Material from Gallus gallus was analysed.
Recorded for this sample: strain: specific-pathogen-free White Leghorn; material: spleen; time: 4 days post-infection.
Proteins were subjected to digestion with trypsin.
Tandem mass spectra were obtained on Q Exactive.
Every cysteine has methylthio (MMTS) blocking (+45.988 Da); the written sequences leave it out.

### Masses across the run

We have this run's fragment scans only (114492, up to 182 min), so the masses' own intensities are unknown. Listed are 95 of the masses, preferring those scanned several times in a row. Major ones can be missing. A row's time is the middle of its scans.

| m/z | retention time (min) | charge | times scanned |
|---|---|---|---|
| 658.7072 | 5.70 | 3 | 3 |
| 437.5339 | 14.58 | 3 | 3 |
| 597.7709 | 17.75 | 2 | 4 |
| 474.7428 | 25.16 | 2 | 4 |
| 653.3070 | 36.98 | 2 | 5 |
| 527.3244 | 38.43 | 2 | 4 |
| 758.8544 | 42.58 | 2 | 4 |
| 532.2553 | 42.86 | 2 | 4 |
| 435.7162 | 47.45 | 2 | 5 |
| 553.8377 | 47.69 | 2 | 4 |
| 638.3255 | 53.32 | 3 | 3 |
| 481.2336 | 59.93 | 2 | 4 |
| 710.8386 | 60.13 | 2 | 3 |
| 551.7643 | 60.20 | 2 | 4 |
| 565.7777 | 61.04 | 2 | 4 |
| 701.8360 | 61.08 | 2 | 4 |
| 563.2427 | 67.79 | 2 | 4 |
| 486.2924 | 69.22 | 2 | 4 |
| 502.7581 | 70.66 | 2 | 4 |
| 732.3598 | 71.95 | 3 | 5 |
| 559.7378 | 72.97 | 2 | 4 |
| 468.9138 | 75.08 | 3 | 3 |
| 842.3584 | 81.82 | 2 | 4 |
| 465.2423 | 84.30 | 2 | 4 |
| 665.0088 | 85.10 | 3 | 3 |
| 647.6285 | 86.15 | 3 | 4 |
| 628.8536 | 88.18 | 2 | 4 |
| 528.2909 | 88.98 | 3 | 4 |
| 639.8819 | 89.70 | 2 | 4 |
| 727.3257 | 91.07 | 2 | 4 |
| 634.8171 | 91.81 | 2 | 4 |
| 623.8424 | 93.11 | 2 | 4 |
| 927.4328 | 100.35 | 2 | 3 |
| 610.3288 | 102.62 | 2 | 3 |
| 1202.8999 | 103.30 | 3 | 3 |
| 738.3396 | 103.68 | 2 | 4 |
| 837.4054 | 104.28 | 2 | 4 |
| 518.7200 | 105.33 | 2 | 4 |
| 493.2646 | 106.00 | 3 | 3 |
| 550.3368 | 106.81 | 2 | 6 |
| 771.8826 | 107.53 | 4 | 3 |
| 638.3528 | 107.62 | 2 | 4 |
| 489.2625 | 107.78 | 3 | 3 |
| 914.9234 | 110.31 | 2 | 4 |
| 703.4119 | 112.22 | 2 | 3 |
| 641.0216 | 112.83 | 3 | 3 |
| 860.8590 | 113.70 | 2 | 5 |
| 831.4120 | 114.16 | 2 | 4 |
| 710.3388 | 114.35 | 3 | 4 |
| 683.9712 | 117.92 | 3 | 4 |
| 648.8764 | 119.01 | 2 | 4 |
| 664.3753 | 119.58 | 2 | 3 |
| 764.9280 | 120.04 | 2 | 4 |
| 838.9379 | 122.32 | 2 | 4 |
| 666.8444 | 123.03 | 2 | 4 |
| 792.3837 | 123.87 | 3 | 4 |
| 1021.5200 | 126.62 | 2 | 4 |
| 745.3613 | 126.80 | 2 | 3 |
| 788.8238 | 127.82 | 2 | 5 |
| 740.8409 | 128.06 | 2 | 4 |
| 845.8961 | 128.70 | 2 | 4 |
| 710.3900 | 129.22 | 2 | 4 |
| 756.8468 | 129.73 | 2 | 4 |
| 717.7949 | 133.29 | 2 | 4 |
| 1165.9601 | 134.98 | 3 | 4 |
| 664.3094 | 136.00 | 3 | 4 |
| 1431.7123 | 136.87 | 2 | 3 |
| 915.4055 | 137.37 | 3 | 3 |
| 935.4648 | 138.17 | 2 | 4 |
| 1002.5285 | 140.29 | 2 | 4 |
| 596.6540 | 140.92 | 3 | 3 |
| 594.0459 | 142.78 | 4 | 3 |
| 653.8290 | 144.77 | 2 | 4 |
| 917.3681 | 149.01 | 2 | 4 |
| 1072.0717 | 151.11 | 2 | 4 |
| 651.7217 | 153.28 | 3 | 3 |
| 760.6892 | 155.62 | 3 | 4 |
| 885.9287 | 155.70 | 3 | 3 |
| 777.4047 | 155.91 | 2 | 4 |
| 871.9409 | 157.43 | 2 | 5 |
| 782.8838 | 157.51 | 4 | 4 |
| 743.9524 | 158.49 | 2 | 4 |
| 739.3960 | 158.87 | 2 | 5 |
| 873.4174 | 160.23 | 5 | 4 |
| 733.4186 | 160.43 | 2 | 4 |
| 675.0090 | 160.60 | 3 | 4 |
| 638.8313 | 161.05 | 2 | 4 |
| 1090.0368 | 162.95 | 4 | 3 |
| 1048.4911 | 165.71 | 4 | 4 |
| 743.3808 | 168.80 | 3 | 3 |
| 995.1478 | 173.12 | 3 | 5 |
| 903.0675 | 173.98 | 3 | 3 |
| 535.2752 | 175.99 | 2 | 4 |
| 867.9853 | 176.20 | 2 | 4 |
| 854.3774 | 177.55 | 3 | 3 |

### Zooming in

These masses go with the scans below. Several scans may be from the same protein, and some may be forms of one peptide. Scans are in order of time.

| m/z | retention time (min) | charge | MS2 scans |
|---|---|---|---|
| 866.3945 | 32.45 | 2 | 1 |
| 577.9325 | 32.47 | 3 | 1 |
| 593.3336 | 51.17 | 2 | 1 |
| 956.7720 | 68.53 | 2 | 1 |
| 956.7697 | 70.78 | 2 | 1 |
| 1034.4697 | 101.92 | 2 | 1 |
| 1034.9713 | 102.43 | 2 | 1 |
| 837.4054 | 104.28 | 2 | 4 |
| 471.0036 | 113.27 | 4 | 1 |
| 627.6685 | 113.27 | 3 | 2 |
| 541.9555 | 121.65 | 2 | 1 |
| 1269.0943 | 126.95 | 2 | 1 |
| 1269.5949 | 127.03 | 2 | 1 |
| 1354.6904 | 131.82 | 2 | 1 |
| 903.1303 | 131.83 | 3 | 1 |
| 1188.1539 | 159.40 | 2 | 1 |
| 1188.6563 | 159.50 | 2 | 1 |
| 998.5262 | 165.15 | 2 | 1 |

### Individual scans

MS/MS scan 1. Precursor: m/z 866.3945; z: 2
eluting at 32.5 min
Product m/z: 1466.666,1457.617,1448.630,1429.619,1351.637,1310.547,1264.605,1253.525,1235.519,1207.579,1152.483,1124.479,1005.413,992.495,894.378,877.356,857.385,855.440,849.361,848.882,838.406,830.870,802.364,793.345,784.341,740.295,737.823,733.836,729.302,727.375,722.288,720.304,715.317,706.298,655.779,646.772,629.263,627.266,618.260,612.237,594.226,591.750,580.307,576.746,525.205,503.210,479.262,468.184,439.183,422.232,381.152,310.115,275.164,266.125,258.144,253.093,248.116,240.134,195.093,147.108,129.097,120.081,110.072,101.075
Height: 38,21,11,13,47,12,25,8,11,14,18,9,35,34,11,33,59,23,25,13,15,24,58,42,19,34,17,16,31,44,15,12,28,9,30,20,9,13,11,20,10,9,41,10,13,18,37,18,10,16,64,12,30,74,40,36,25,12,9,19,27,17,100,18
Assignments: y4 at 479.262; y5 at 580.307; y6 at 727.375; y7 at 855.440; y8 at 992.495; y10 at 1207.579; y11 at 1264.605; y12 at 1351.637; y13 at 1466.666; y13 2+ at 733.836; y14 2+ at 802.364; y15 2+ at 830.870; b3 at 266.125; b4 at 381.152; b5 at 468.184; b6 at 525.205; b7 at 612.237; b8 at 740.295; b9 at 877.356; b9 2+ at 439.183; b10 at 1005.413; b10 2+ at 503.210; b11 at 1152.483; b11 2+ at 576.746; b12 at 1253.525; b12 2+ at 627.266; b13 at 1310.547; b13 2+ at 655.779; b14 at 1457.617; b15 2+ at 793.345; y2-NH3 at 258.144; y7-NH3 at 838.406; b3-H2O at 248.116; b7-H2O at 594.226; b8-H2O at 722.288; b12-H2O at 1235.519; b12-H2O 2+ at 618.260; b13-H2O 2+ at 646.772; b14-H2O 2+ at 720.304; b15-H2O 2+ at 784.341; a9 at 849.361; a11 at 1124.479; a14 at 1429.619; parent-H2O 2+ at 857.385; int HD at 253.093; int GHD at 310.115; immonium H at 110.072; immonium F at 120.081
Likeliest peptide: AGHDSGSQHQFTGFQK
Confidence: confident, 99%
Source protein: Up-regulated during skeletal muscle growth 5 homolog (mouse) (USMG5, A0A8V0ZHN8)

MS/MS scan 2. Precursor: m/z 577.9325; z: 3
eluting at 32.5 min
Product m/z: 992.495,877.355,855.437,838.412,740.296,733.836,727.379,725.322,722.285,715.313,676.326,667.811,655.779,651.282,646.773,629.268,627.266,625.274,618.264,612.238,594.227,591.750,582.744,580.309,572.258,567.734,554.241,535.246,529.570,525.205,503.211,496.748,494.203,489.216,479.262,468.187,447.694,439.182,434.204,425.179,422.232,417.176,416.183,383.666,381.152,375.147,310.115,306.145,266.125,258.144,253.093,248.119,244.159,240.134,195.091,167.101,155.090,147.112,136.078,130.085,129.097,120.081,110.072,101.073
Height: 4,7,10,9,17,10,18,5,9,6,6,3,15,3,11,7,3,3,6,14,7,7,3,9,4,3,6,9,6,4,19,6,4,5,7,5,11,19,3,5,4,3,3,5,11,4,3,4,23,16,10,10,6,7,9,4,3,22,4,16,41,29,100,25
The same neutral mass as scan 1, at another charge and at about the same time. Recurring here: that scan's b12 2+, b13 2+, y4, y5, y6, y7, y8 and y13 2+.
Assignments: y1 at 147.112; y4 at 479.262; y4 2+ at 240.134; y5 at 580.309; y6 at 727.379; y7 at 855.437; y8 at 992.495; y8 2+ at 496.748; y12 2+ at 676.326; y13 2+ at 733.836; y14 3+ at 535.246; b3 at 266.125; b4 at 381.152; b5 at 468.187; b6 at 525.205; b7 at 612.238; b8 at 740.296; b9 at 877.355; b9 2+ at 439.182; b10 2+ at 503.211; b12 2+ at 627.266; b13 2+ at 655.779; y1-NH3 at 130.085; y2-NH3 at 258.144; y7-NH3 at 838.412; y12-NH3 2+ at 667.811; y13-NH3 2+ at 725.322; b7-H2O at 594.227; b8-H2O at 722.285; b10-H2O 2+ at 494.203; b11-H2O 2+ at 567.734; b12-H2O 2+ at 618.264; b13-H2O 2+ at 646.773; a2 at 101.073; parent-NH3 3+ at 572.258; int HD at 253.093; int FTG at 306.145; int GHD at 310.115; int QFTG at 434.204; immonium H at 110.072; immonium F at 120.081
Likeliest peptide: AGHDSGSQHQFTGFQK
Confidence: confident, 99%
Source protein: Up-regulated during skeletal muscle growth 5 homolog (mouse) (USMG5, A0A8V0ZHN8)

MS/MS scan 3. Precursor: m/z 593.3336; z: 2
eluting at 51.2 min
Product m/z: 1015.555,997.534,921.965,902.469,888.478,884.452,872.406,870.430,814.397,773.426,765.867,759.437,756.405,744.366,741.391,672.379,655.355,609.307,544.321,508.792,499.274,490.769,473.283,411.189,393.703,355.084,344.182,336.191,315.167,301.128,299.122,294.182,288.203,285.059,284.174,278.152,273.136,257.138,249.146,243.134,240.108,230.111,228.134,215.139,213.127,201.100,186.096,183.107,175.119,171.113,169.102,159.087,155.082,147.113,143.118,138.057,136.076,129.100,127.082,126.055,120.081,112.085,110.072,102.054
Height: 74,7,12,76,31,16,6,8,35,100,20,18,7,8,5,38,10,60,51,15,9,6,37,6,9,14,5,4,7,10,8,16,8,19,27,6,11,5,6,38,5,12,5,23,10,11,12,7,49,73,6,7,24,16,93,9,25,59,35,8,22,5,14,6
Assignments: y1 at 175.119; y2 at 288.203; y4 at 473.283; y5 at 544.321; y6 at 672.379; y7 at 773.426; y8 at 902.469; y9 at 1015.555; b2 at 171.113; y6-NH3 at 655.355; y7-NH3 at 756.405; y8-H2O at 884.452; y9-H2O at 997.534; y9-H2O 2+ at 499.274; a2 at 143.118; int LE-CO at 215.139; int LE at 243.134; int LET at 344.182; immonium E at 102.054
Likeliest peptide: AVLETQAGQLR
Confidence: confident, 99%
Source protein: Atypical kinase COQ8A, mitochondrial (COQ8A, F1NGM2)

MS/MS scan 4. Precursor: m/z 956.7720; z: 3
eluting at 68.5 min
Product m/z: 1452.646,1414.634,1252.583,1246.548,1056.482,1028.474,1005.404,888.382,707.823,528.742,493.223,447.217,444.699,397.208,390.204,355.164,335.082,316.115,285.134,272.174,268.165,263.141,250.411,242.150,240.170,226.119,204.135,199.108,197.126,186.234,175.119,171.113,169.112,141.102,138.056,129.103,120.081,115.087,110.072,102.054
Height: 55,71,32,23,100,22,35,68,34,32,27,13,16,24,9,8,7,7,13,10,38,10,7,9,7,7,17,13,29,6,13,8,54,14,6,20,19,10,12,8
Assignments: y2 at 204.135; y4 at 390.204; y5 at 447.217; y10 at 1005.404; y12 at 1246.548; y14 at 1414.634; y14 2+ at 707.823; b7 at 888.382; b7 2+ at 444.699; b8 2+ at 493.223; b9 at 1056.482; b9 2+ at 528.742; b11 at 1252.583; b13 at 1452.646; y1-H2O at 129.103; a9 at 1028.474; int VA at 171.113; int PV at 197.126; int LQ at 242.150; int APV at 268.165; int GEE at 316.115; int PVAE at 397.208; immonium E at 102.054; immonium F at 120.081
Likeliest peptide: FPDREENPAPVAEPALQENGEEGGEGK via the M+2 peak
Confidence: fairly confident, 90%
Source protein: Vigilin (HDLBP, P81021)

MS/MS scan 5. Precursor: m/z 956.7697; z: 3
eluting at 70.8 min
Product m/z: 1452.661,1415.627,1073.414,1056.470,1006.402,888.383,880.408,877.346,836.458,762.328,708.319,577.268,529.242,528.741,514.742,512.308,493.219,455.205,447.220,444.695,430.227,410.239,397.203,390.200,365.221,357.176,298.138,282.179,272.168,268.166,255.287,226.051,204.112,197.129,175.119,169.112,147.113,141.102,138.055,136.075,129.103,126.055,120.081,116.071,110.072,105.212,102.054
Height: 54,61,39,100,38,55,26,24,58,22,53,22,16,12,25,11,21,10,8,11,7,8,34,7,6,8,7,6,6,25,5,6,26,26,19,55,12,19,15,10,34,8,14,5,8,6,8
Assignments: y1 at 147.113; y4 at 390.200; y5 at 447.220; y8 at 762.328; y9 at 877.346; y10 at 1006.402; y14 at 1415.627; y14 2+ at 708.319; b7 at 888.383; b7 2+ at 444.695; b8 2+ at 493.219; b9 at 1056.470; b9 2+ at 528.741; b10 2+ at 577.268; b13 at 1452.661; y1-H2O at 129.103; int PV at 197.129; int APV at 268.166; int PAL at 282.179; int AEP at 298.138; int PAPV at 365.221; int PALQ at 410.239; immonium E at 102.054; immonium F at 120.081; b9 2+ 13C at 529.242
Likeliest peptide: FPDREENPAPVAEPALQEN(+0.98)GEEGGEGK via the M+1 peak
Confidence: fairly confident, 90%
Source protein: Vigilin (HDLBP, P81021)

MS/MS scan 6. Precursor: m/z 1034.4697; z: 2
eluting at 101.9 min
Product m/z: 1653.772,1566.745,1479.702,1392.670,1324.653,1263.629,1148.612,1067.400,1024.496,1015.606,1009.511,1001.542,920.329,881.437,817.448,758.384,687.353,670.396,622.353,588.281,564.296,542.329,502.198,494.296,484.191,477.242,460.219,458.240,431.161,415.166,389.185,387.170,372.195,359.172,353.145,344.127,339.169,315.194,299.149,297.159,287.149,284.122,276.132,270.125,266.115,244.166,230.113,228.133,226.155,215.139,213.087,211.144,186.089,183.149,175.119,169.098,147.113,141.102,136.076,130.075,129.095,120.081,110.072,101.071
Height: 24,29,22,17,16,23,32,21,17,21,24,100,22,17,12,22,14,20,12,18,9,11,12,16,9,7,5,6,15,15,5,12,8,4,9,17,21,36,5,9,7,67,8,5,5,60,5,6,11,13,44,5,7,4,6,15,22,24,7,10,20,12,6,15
Assignments: y1 at 147.113; y2 at 244.166; y5 at 542.329; y7 at 670.396; y8 at 817.448; y10 at 1001.542; y11 at 1148.612; y12 at 1263.629; y13 at 1392.670; y14 at 1479.702; y15 at 1566.745; y16 at 1653.772; b2 at 169.098; b3 at 284.122; b4 at 415.166; b5 at 502.198; b9 at 920.329; b10 at 1067.400; y2-H2O at 226.155; b3-H2O at 266.115; b5-H2O at 484.191; a2 at 141.102; a4 at 387.170; int PD at 213.087; int QV at 228.133; int FGA at 276.132; int PDM at 344.127; int PSFG at 389.185; int PDMS at 431.161; int PSFGA at 460.219; int PSFGAQ at 588.281; immonium Q at 101.071; immonium F at 120.081
Likeliest peptide: APDMSSSEDFPSFGAQVAPK
Confidence: confident, 99%
Source protein: Vigilin (HDLBP, P81021)

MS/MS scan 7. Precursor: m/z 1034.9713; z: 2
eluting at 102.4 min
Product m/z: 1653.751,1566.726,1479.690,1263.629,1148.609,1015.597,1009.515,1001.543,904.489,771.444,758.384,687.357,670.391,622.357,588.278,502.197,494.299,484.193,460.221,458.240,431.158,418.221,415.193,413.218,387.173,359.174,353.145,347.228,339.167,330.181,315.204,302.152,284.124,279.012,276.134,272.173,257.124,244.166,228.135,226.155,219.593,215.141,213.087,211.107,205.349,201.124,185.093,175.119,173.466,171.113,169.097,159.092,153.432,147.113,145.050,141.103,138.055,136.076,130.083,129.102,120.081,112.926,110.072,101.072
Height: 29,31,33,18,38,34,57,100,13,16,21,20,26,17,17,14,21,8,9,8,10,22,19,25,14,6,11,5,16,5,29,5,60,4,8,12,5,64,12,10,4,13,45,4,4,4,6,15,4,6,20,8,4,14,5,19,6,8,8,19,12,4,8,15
Assignments: y1 at 147.113; y2 at 244.166; y3 at 315.204; y7 at 670.391; y9 at 904.489; y10 at 1001.543; y11 at 1148.609; y12 at 1263.629; b2 at 169.097; b3 at 284.124; b5 at 502.197; y1-H2O at 129.102; y2-H2O at 226.155; a2 at 141.103; int VA at 171.113; int PS at 185.093; int PD at 213.087; int QV at 228.135; int GAQ at 257.124; int FGA at 276.134; int PDMS at 431.158; int PSFGA at 460.221; int PSFGAQ at 588.278; immonium Q at 101.072; immonium F at 120.081
Likeliest peptide: APDMSSSEDFPSFGAQVAPK via the M+1 peak
Confidence: confident, 99%
Source protein: Vigilin (HDLBP, P81021)

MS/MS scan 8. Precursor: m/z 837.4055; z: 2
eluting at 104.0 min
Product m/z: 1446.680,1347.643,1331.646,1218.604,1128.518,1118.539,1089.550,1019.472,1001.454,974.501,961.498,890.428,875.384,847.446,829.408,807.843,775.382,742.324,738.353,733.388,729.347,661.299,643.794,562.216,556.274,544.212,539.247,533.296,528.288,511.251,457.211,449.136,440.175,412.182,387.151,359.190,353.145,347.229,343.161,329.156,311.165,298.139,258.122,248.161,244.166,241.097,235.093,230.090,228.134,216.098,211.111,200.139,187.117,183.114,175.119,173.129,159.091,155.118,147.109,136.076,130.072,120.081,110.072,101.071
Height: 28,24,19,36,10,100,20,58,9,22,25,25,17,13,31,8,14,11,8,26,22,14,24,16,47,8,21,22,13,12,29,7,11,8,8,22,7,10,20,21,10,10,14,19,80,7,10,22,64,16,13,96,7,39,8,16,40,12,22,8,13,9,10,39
Assignments: y2 at 244.166; y3 at 359.190; y8 at 890.428; y9 at 1019.472; y10 at 1118.539; y12 at 1331.646; y13 at 1446.680; b2 at 228.134; b3 at 343.161; b5 at 556.274; y9-H2O at 1001.454; b2-NH3 at 211.111; b4-NH3 at 440.175; b5-NH3 at 539.247; a2 at 200.139
Likeliest peptide: NLDNVVEDSMVVDPK
Confidence: confident, 99%
Source protein: Vigilin (HDLBP, P81021)

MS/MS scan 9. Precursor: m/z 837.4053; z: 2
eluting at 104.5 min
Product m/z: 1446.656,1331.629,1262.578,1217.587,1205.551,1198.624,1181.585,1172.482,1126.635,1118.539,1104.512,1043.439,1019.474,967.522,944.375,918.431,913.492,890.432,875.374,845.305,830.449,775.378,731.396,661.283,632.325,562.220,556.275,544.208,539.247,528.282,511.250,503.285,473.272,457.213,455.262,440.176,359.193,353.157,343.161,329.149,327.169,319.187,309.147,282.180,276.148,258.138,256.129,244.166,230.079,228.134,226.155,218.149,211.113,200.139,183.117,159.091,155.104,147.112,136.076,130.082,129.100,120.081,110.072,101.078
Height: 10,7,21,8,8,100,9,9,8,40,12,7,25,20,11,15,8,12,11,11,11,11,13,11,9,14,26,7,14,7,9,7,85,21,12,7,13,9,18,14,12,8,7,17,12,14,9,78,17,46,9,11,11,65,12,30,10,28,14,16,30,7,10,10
The same precursor as scan 8. The peaks in common include scan 8's b5, y2, y3, y8, y9, y10, y12 and y13.
Assignments: y1 at 147.112; y2 at 244.166; y3 at 359.193; y8 at 890.432; y9 at 1019.474; y10 at 1118.539; y11 at 1217.587; y12 at 1331.629; y13 at 1446.656; b2 at 228.134; b3 at 343.161; b4 at 457.213; b5 at 556.275; y2-H2O at 226.155; b4-NH3 at 440.176; b5-NH3 at 539.247; a2 at 200.139
Likeliest peptide: NLDNVVEDSMVVDPK
Confidence: confident, 99%
Source protein: Vigilin (HDLBP, P81021)
Likely interfering peptide: GCWDSIHVVEVQEK, 2+, precursor 837.88. Ions: y4 at 503.285; y5 at 632.325; y6 at 731.396; b7 at 845.305; b8 at 944.375; y8 at 967.522; b9 at 1043.439; b10 at 1172.482

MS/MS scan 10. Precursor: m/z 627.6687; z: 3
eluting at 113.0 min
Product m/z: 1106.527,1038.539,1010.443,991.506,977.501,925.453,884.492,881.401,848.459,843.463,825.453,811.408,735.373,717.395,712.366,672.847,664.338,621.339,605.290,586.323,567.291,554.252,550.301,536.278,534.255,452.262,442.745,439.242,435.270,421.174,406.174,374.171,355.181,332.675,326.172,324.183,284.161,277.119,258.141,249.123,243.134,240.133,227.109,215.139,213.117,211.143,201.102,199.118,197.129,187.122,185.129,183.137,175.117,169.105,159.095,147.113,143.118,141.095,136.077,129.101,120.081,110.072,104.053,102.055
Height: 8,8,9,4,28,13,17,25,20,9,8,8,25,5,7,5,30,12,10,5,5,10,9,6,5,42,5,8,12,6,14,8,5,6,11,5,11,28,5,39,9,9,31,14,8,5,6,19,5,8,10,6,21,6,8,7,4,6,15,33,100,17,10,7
Assignments: y1 at 147.113; y4 at 452.262; y5 at 567.291; y6 at 664.338; y6 2+ at 332.675; y7 at 811.408; y8 at 925.453; y9 at 1038.539; b2 at 258.141; b7 at 843.463; y1-H2O at 129.101; b2-H2O at 240.133; b6-H2O at 712.366; b7-H2O at 825.453; a1 at 102.055; int PEV at 326.172; int FPE at 374.171; immonium H at 110.072; immonium F at 120.081
Likeliest peptide: EKFPEVIINFPDPAHK
Confidence: confident, 99%
Source protein: Vigilin (HDLBP, P81021)
Likely interfering peptide: GSPEFEALCPR, 2+, precursor 626.28. Ions: y1 at 175.117; y4 at 534.255; y5 at 605.290; y7 at 881.401; y8 at 1010.443

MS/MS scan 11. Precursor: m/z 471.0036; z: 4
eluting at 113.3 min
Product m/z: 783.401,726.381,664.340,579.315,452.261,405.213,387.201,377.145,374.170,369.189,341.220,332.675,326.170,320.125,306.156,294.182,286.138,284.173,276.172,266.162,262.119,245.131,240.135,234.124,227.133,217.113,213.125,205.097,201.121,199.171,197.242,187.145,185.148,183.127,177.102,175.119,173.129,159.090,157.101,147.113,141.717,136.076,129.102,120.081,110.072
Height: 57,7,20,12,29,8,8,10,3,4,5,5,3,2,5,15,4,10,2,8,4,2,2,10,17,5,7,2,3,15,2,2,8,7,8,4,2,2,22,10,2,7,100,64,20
Same neutral mass as scan 10, at another charge and at about the same time. Shared peaks include scan 10's y1, y4, y6 and y6 2+.
Assignments: y1 at 147.113; y2 at 284.173; y4 at 452.261; y6 at 664.340; y6 2+ at 332.675; b3 at 405.213; y1-H2O at 129.102; y2-H2O at 266.162; b2-H2O at 240.135; b3-H2O at 387.201; int PAH at 306.156; int PEV at 326.170; int IIN at 341.220; int FPE at 374.170; immonium H at 110.072; immonium F at 120.081
Likeliest peptide: EKFPEVIINFPDPAHK
Confidence: fairly confident, 90%
Source protein: Vigilin (HDLBP, P81021)

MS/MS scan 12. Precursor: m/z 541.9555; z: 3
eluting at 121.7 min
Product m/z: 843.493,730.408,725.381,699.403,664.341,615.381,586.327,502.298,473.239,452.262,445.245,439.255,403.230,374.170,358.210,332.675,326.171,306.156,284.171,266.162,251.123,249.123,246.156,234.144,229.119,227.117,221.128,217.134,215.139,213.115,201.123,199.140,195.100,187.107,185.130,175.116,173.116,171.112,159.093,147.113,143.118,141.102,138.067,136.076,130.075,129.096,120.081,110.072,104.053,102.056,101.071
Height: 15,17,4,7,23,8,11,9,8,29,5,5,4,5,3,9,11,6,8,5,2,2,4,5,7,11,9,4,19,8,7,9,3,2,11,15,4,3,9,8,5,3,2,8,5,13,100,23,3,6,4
Against scan 10, the neutral mass is about 257.14 Da lighter. Recurring here: scan 10's y1, y4, y6 and y6 2+. Moved by the same mass: that scan's b7 to 586.327 (b5 here).
Assignments: y1 at 147.113; y2 at 284.171; y4 at 452.262; y6 at 664.341; y6 2+ at 332.675; b3 at 374.170; b4 at 473.239; b5 at 586.327; b6 at 699.403; y2-H2O at 266.162; b2-H2O at 227.117; a2 at 217.134; a4 at 445.245; int EV-CO at 201.123; int EV at 229.119; int PAH at 306.156; int PEV at 326.171; int PEVI at 439.255; immonium E at 102.056; immonium H at 110.072; immonium F at 120.081
Likeliest peptide: FPEVIINFPDPAHK
Confidence: confident, 99%
Source protein: Vigilin (HDLBP, P81021)

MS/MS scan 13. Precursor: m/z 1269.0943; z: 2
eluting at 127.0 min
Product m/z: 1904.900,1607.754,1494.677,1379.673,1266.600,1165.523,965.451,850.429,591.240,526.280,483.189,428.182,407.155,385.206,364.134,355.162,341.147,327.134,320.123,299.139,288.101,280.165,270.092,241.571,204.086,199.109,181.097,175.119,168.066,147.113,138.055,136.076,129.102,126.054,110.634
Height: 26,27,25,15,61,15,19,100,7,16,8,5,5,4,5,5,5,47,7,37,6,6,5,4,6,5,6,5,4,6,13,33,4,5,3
Assignments: y1 at 147.113; y7 at 850.429; y8 at 965.451; y10 at 1165.523; y11 at 1266.600; y12 at 1379.673; y13 at 1494.677; y14 at 1607.754; b2 at 327.134; y1-H2O at 129.102; a2 at 299.139; int PT-H2O at 181.097; int PT at 199.109; int SPTV at 385.206; int ENY at 407.155; int PSENY at 591.240; immonium Y at 136.076
Likeliest peptide: YYMSSPTVLDITAEDPSENYIK via the M+1 peak
Confidence: fairly confident, 90%
Source protein: Histone acetyltransferase type B catalytic subunit (HAT1, F1P5A3)

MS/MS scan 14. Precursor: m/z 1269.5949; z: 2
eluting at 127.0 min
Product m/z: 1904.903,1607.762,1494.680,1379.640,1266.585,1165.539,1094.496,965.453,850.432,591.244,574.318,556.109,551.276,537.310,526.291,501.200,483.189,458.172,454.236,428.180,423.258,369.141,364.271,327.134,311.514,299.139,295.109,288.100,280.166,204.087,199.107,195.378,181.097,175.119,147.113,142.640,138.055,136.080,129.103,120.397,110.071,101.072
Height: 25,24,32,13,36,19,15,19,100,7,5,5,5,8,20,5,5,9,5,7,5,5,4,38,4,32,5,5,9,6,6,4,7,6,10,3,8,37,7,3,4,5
Assignments: y1 at 147.113; y3 at 423.258; y4 at 537.310; y7 at 850.432; y8 at 965.453; y9 at 1094.496; y10 at 1165.539; y11 at 1266.585; y13 at 1494.680; y14 at 1607.762; b2 at 327.134; b3 at 458.172; y1-H2O at 129.103; a2 at 299.139; int PT-H2O at 181.097; int PT at 199.107; int YM at 295.109; int PSEN at 428.180
Likeliest peptide: YYMSSPTVLDITAEDPSENYIK via the M+2 peak
Confidence: confident, 99%
Source protein: Histone acetyltransferase type B catalytic subunit (HAT1, F1P5A3)

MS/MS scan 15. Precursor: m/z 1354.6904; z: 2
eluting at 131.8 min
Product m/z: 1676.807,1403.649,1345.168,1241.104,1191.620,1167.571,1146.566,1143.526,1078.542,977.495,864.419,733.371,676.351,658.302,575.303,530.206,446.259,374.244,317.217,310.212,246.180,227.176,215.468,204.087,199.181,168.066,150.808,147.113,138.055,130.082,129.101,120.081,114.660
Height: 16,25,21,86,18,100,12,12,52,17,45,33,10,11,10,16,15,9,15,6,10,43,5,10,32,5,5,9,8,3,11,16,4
Assignments: y1 at 147.113; y2 at 246.180; y3 at 317.217; y4 at 446.259; y5 at 575.303; y6 at 676.351; y7 at 733.371; y8 at 864.419; y9 at 977.495; y10 at 1078.542; y11 at 1191.620; y21 2+ at 1167.571; y22 2+ at 1241.104; b2 at 227.176; b3 at 374.244; b10 at 1146.566; y1-H2O at 129.101; a2 at 199.181; int PTSED at 530.206; int PTSEDK at 658.302; immonium F at 120.081
Likeliest peptide: IIFPTSEDKDQELITIMGTEEAVK via the M+1 peak
Confidence: confident, 99%
Source protein: Vigilin (HDLBP, P81021)

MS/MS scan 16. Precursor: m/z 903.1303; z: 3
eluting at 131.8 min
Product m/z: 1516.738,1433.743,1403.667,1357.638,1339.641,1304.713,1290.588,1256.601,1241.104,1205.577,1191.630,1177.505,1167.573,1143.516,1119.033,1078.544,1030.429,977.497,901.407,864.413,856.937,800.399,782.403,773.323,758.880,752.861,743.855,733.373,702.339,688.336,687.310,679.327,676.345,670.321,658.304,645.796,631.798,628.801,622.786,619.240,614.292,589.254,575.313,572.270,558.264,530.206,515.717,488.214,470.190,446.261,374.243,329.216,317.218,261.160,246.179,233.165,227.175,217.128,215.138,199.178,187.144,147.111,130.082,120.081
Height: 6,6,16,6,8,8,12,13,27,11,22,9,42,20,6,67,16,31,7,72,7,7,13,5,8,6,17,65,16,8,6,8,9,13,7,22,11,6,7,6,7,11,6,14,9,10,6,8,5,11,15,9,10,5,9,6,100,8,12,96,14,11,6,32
Assignments: y1 at 147.111; y2 at 246.179; y3 at 317.218; y4 at 446.261; y6 at 676.345; y7 at 733.373; y8 at 864.413; y9 at 977.497; y10 at 1078.544; y11 at 1191.630; y12 at 1304.713; y13 at 1433.743; y21 2+ at 1167.573; y22 2+ at 1241.104; b2 at 227.175; b3 at 374.243; b12 at 1403.667; b12 2+ at 702.339; b13 at 1516.738; b13 2+ at 758.880; b15-H2O 2+ at 856.937; a2 at 199.178; int IT-CO at 187.144; int IT at 215.138; int IF-CO at 233.165; int IF at 261.160; int PTSED at 530.206; int PTSEDK at 658.304; immonium F at 120.081
Likeliest peptide: IIFPTSEDKDQELITIMGTEEAVK
Confidence: confident, 99%
Source protein: Vigilin (HDLBP, P81021)

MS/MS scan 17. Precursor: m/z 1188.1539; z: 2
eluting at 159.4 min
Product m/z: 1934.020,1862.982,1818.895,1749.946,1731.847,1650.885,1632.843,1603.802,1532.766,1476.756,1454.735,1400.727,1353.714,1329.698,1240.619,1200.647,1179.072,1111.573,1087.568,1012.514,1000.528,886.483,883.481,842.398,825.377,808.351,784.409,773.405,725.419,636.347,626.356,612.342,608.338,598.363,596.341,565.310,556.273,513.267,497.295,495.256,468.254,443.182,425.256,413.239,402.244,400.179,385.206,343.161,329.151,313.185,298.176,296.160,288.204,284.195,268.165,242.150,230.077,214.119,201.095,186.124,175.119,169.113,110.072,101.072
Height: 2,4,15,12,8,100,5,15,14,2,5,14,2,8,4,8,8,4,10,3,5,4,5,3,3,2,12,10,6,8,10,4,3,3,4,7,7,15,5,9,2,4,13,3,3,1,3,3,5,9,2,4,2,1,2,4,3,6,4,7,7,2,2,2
Assignments: y1 at 175.119; y3 at 425.256; y6 at 784.409; y7 at 883.481; y8 at 1012.514; y9 at 1111.573; y10 at 1240.619; y11 at 1353.714; y14 at 1650.885; y15 at 1749.946; b5 at 513.267; b6 at 626.356; b7 at 725.419; y14-H2O at 1632.843; b3-H2O at 296.160; b5-H2O at 495.256; b6-H2O at 608.338; b18-NH3 at 1934.020; int LQ at 242.150; int ALV at 284.195; int PVT at 298.176; int ALQ at 313.185; immonium Q at 101.072; immonium H at 110.072
Likeliest peptide: EALQALVPVTIEVEVPFDLHR
Confidence: confident, 98%
Source protein: Vigilin (HDLBP, P81021)
Likely interfering peptide: NVDNLSQAMAELSNLHAYNLR, 2+, precursor 1187.08. Ions: b2 at 214.119; y2 at 288.204; y3 at 402.244; b5 at 556.273; y4 at 565.310; y5 at 636.347; y6 at 773.405; b8 at 842.398; y7 at 886.483; y8 at 1000.528; y9 at 1087.568; y10 at 1200.647; y11 at 1329.698; y12 at 1400.727

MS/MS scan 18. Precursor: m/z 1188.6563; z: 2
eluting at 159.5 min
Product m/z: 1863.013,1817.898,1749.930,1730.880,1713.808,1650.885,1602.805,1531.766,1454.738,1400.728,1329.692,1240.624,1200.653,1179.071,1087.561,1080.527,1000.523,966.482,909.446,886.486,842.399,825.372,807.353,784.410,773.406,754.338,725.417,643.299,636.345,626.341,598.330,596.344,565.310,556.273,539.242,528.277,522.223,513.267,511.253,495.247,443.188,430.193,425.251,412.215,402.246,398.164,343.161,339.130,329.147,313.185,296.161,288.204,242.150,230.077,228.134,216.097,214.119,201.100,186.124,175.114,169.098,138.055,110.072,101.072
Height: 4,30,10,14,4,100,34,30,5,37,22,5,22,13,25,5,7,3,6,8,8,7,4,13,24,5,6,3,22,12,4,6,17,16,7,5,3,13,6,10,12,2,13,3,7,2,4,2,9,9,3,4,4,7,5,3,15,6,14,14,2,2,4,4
Assignments: y3 at 425.251; y6 at 784.410; y10 at 1240.624; y12 at 1454.738; y14 at 1650.885; y15 at 1749.930; y16 at 1863.013; b5 at 513.267; b6 at 626.341; b7 at 725.417; b3-H2O at 296.161; b5-H2O at 495.247; int ALQ at 313.185; immonium Q at 101.072; immonium H at 110.072
Likeliest peptide: EALQALVPVTIEVEVPFDLHR via the M+1 peak
Confidence: fairly confident, 85%
Also possible: another sequence or form (doubtful, 15%)
Source protein: Vigilin (HDLBP, P81021)

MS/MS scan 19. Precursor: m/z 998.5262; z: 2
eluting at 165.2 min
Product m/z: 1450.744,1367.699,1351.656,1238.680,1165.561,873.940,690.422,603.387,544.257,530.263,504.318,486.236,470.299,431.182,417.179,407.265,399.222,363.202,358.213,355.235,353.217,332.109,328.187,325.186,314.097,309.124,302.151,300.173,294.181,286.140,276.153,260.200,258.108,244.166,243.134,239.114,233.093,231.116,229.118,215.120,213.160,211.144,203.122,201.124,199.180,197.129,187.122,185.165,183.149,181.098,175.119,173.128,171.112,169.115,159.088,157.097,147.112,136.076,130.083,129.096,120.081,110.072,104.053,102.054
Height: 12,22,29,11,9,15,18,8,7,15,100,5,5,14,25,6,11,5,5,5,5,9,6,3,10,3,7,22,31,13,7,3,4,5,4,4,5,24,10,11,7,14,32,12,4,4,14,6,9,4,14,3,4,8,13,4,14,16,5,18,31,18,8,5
Assignments: y1 at 147.112; y2 at 294.181; y3 at 407.265; y4 at 504.318; y5 at 603.387; y6 at 690.422; y11 at 1238.680; b2 at 231.116; b3 at 302.151; b4 at 417.179; b5 at 530.263; a2 at 203.122; int VA at 171.112; int SI-CO at 173.128; int PI-CO at 183.149; int LV-CO at 185.165; int VP at 197.129; int SI at 201.124; int PI at 211.144; int LV at 213.160; int DL at 229.118; int VAD at 286.140; int DLV at 328.187; int PIF at 358.213; int VADL at 399.222; immonium E at 102.054; immonium M at 104.053; immonium F at 120.081
Likeliest peptide: MVADLVENSFSISVPIFK
Confidence: confident, 99%
Source protein: Vigilin (HDLBP, P81021)

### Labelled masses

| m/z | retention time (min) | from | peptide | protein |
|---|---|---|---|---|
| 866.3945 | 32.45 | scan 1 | AGHDSGSQHQFTGFQK | USMG5 |
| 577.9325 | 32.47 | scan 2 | AGHDSGSQHQFTGFQK | USMG5 |
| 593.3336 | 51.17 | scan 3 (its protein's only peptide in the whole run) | AVLETQAGQLR | COQ8A (rests on one peptide) |
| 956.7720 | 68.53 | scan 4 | FPDREENPAPVAEPALQENGEEGGEGK via the M+2 peak | HDLBP |
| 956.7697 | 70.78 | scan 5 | FPDREENPAPVAEPALQEN(+0.98)GEEGGEGK via the M+1 peak | HDLBP |
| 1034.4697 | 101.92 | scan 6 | APDMSSSEDFPSFGAQVAPK | HDLBP |
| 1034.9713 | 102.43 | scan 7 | APDMSSSEDFPSFGAQVAPK via the M+1 peak | HDLBP |
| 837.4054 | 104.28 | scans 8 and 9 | NLDNVVEDSMVVDPK | HDLBP |
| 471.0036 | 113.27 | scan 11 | EKFPEVIINFPDPAHK | HDLBP |
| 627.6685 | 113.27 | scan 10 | EKFPEVIINFPDPAHK | HDLBP |
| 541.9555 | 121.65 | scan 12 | FPEVIINFPDPAHK | HDLBP |
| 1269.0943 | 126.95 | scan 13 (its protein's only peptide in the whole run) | YYMSSPTVLDITAEDPSENYIK via the M+1 peak | HAT1 (rests on one peptide) |
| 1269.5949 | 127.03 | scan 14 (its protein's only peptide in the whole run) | YYMSSPTVLDITAEDPSENYIK via the M+2 peak | HAT1 (rests on one peptide) |
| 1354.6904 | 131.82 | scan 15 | IIFPTSEDKDQELITIMGTEEAVK via the M+1 peak | HDLBP |
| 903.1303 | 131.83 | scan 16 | IIFPTSEDKDQELITIMGTEEAVK | HDLBP |
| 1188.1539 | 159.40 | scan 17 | EALQALVPVTIEVEVPFDLHR | HDLBP |
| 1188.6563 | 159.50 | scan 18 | EALQALVPVTIEVEVPFDLHR via the M+1 peak | HDLBP |
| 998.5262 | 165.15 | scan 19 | MVADLVENSFSISVPIFK | HDLBP |

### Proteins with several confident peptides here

- Scans 4, 5, 6, 7, 8, 9, 10, 11, 12, 15, 16, 17, 18 and 19: 8 peptides of Vigilin (HDLBP, P81021). These scans cover residues 534-549, 572-589, 761-784, 796-810, 910-936, 966-986 and 1243-1262 of its 1270 residues.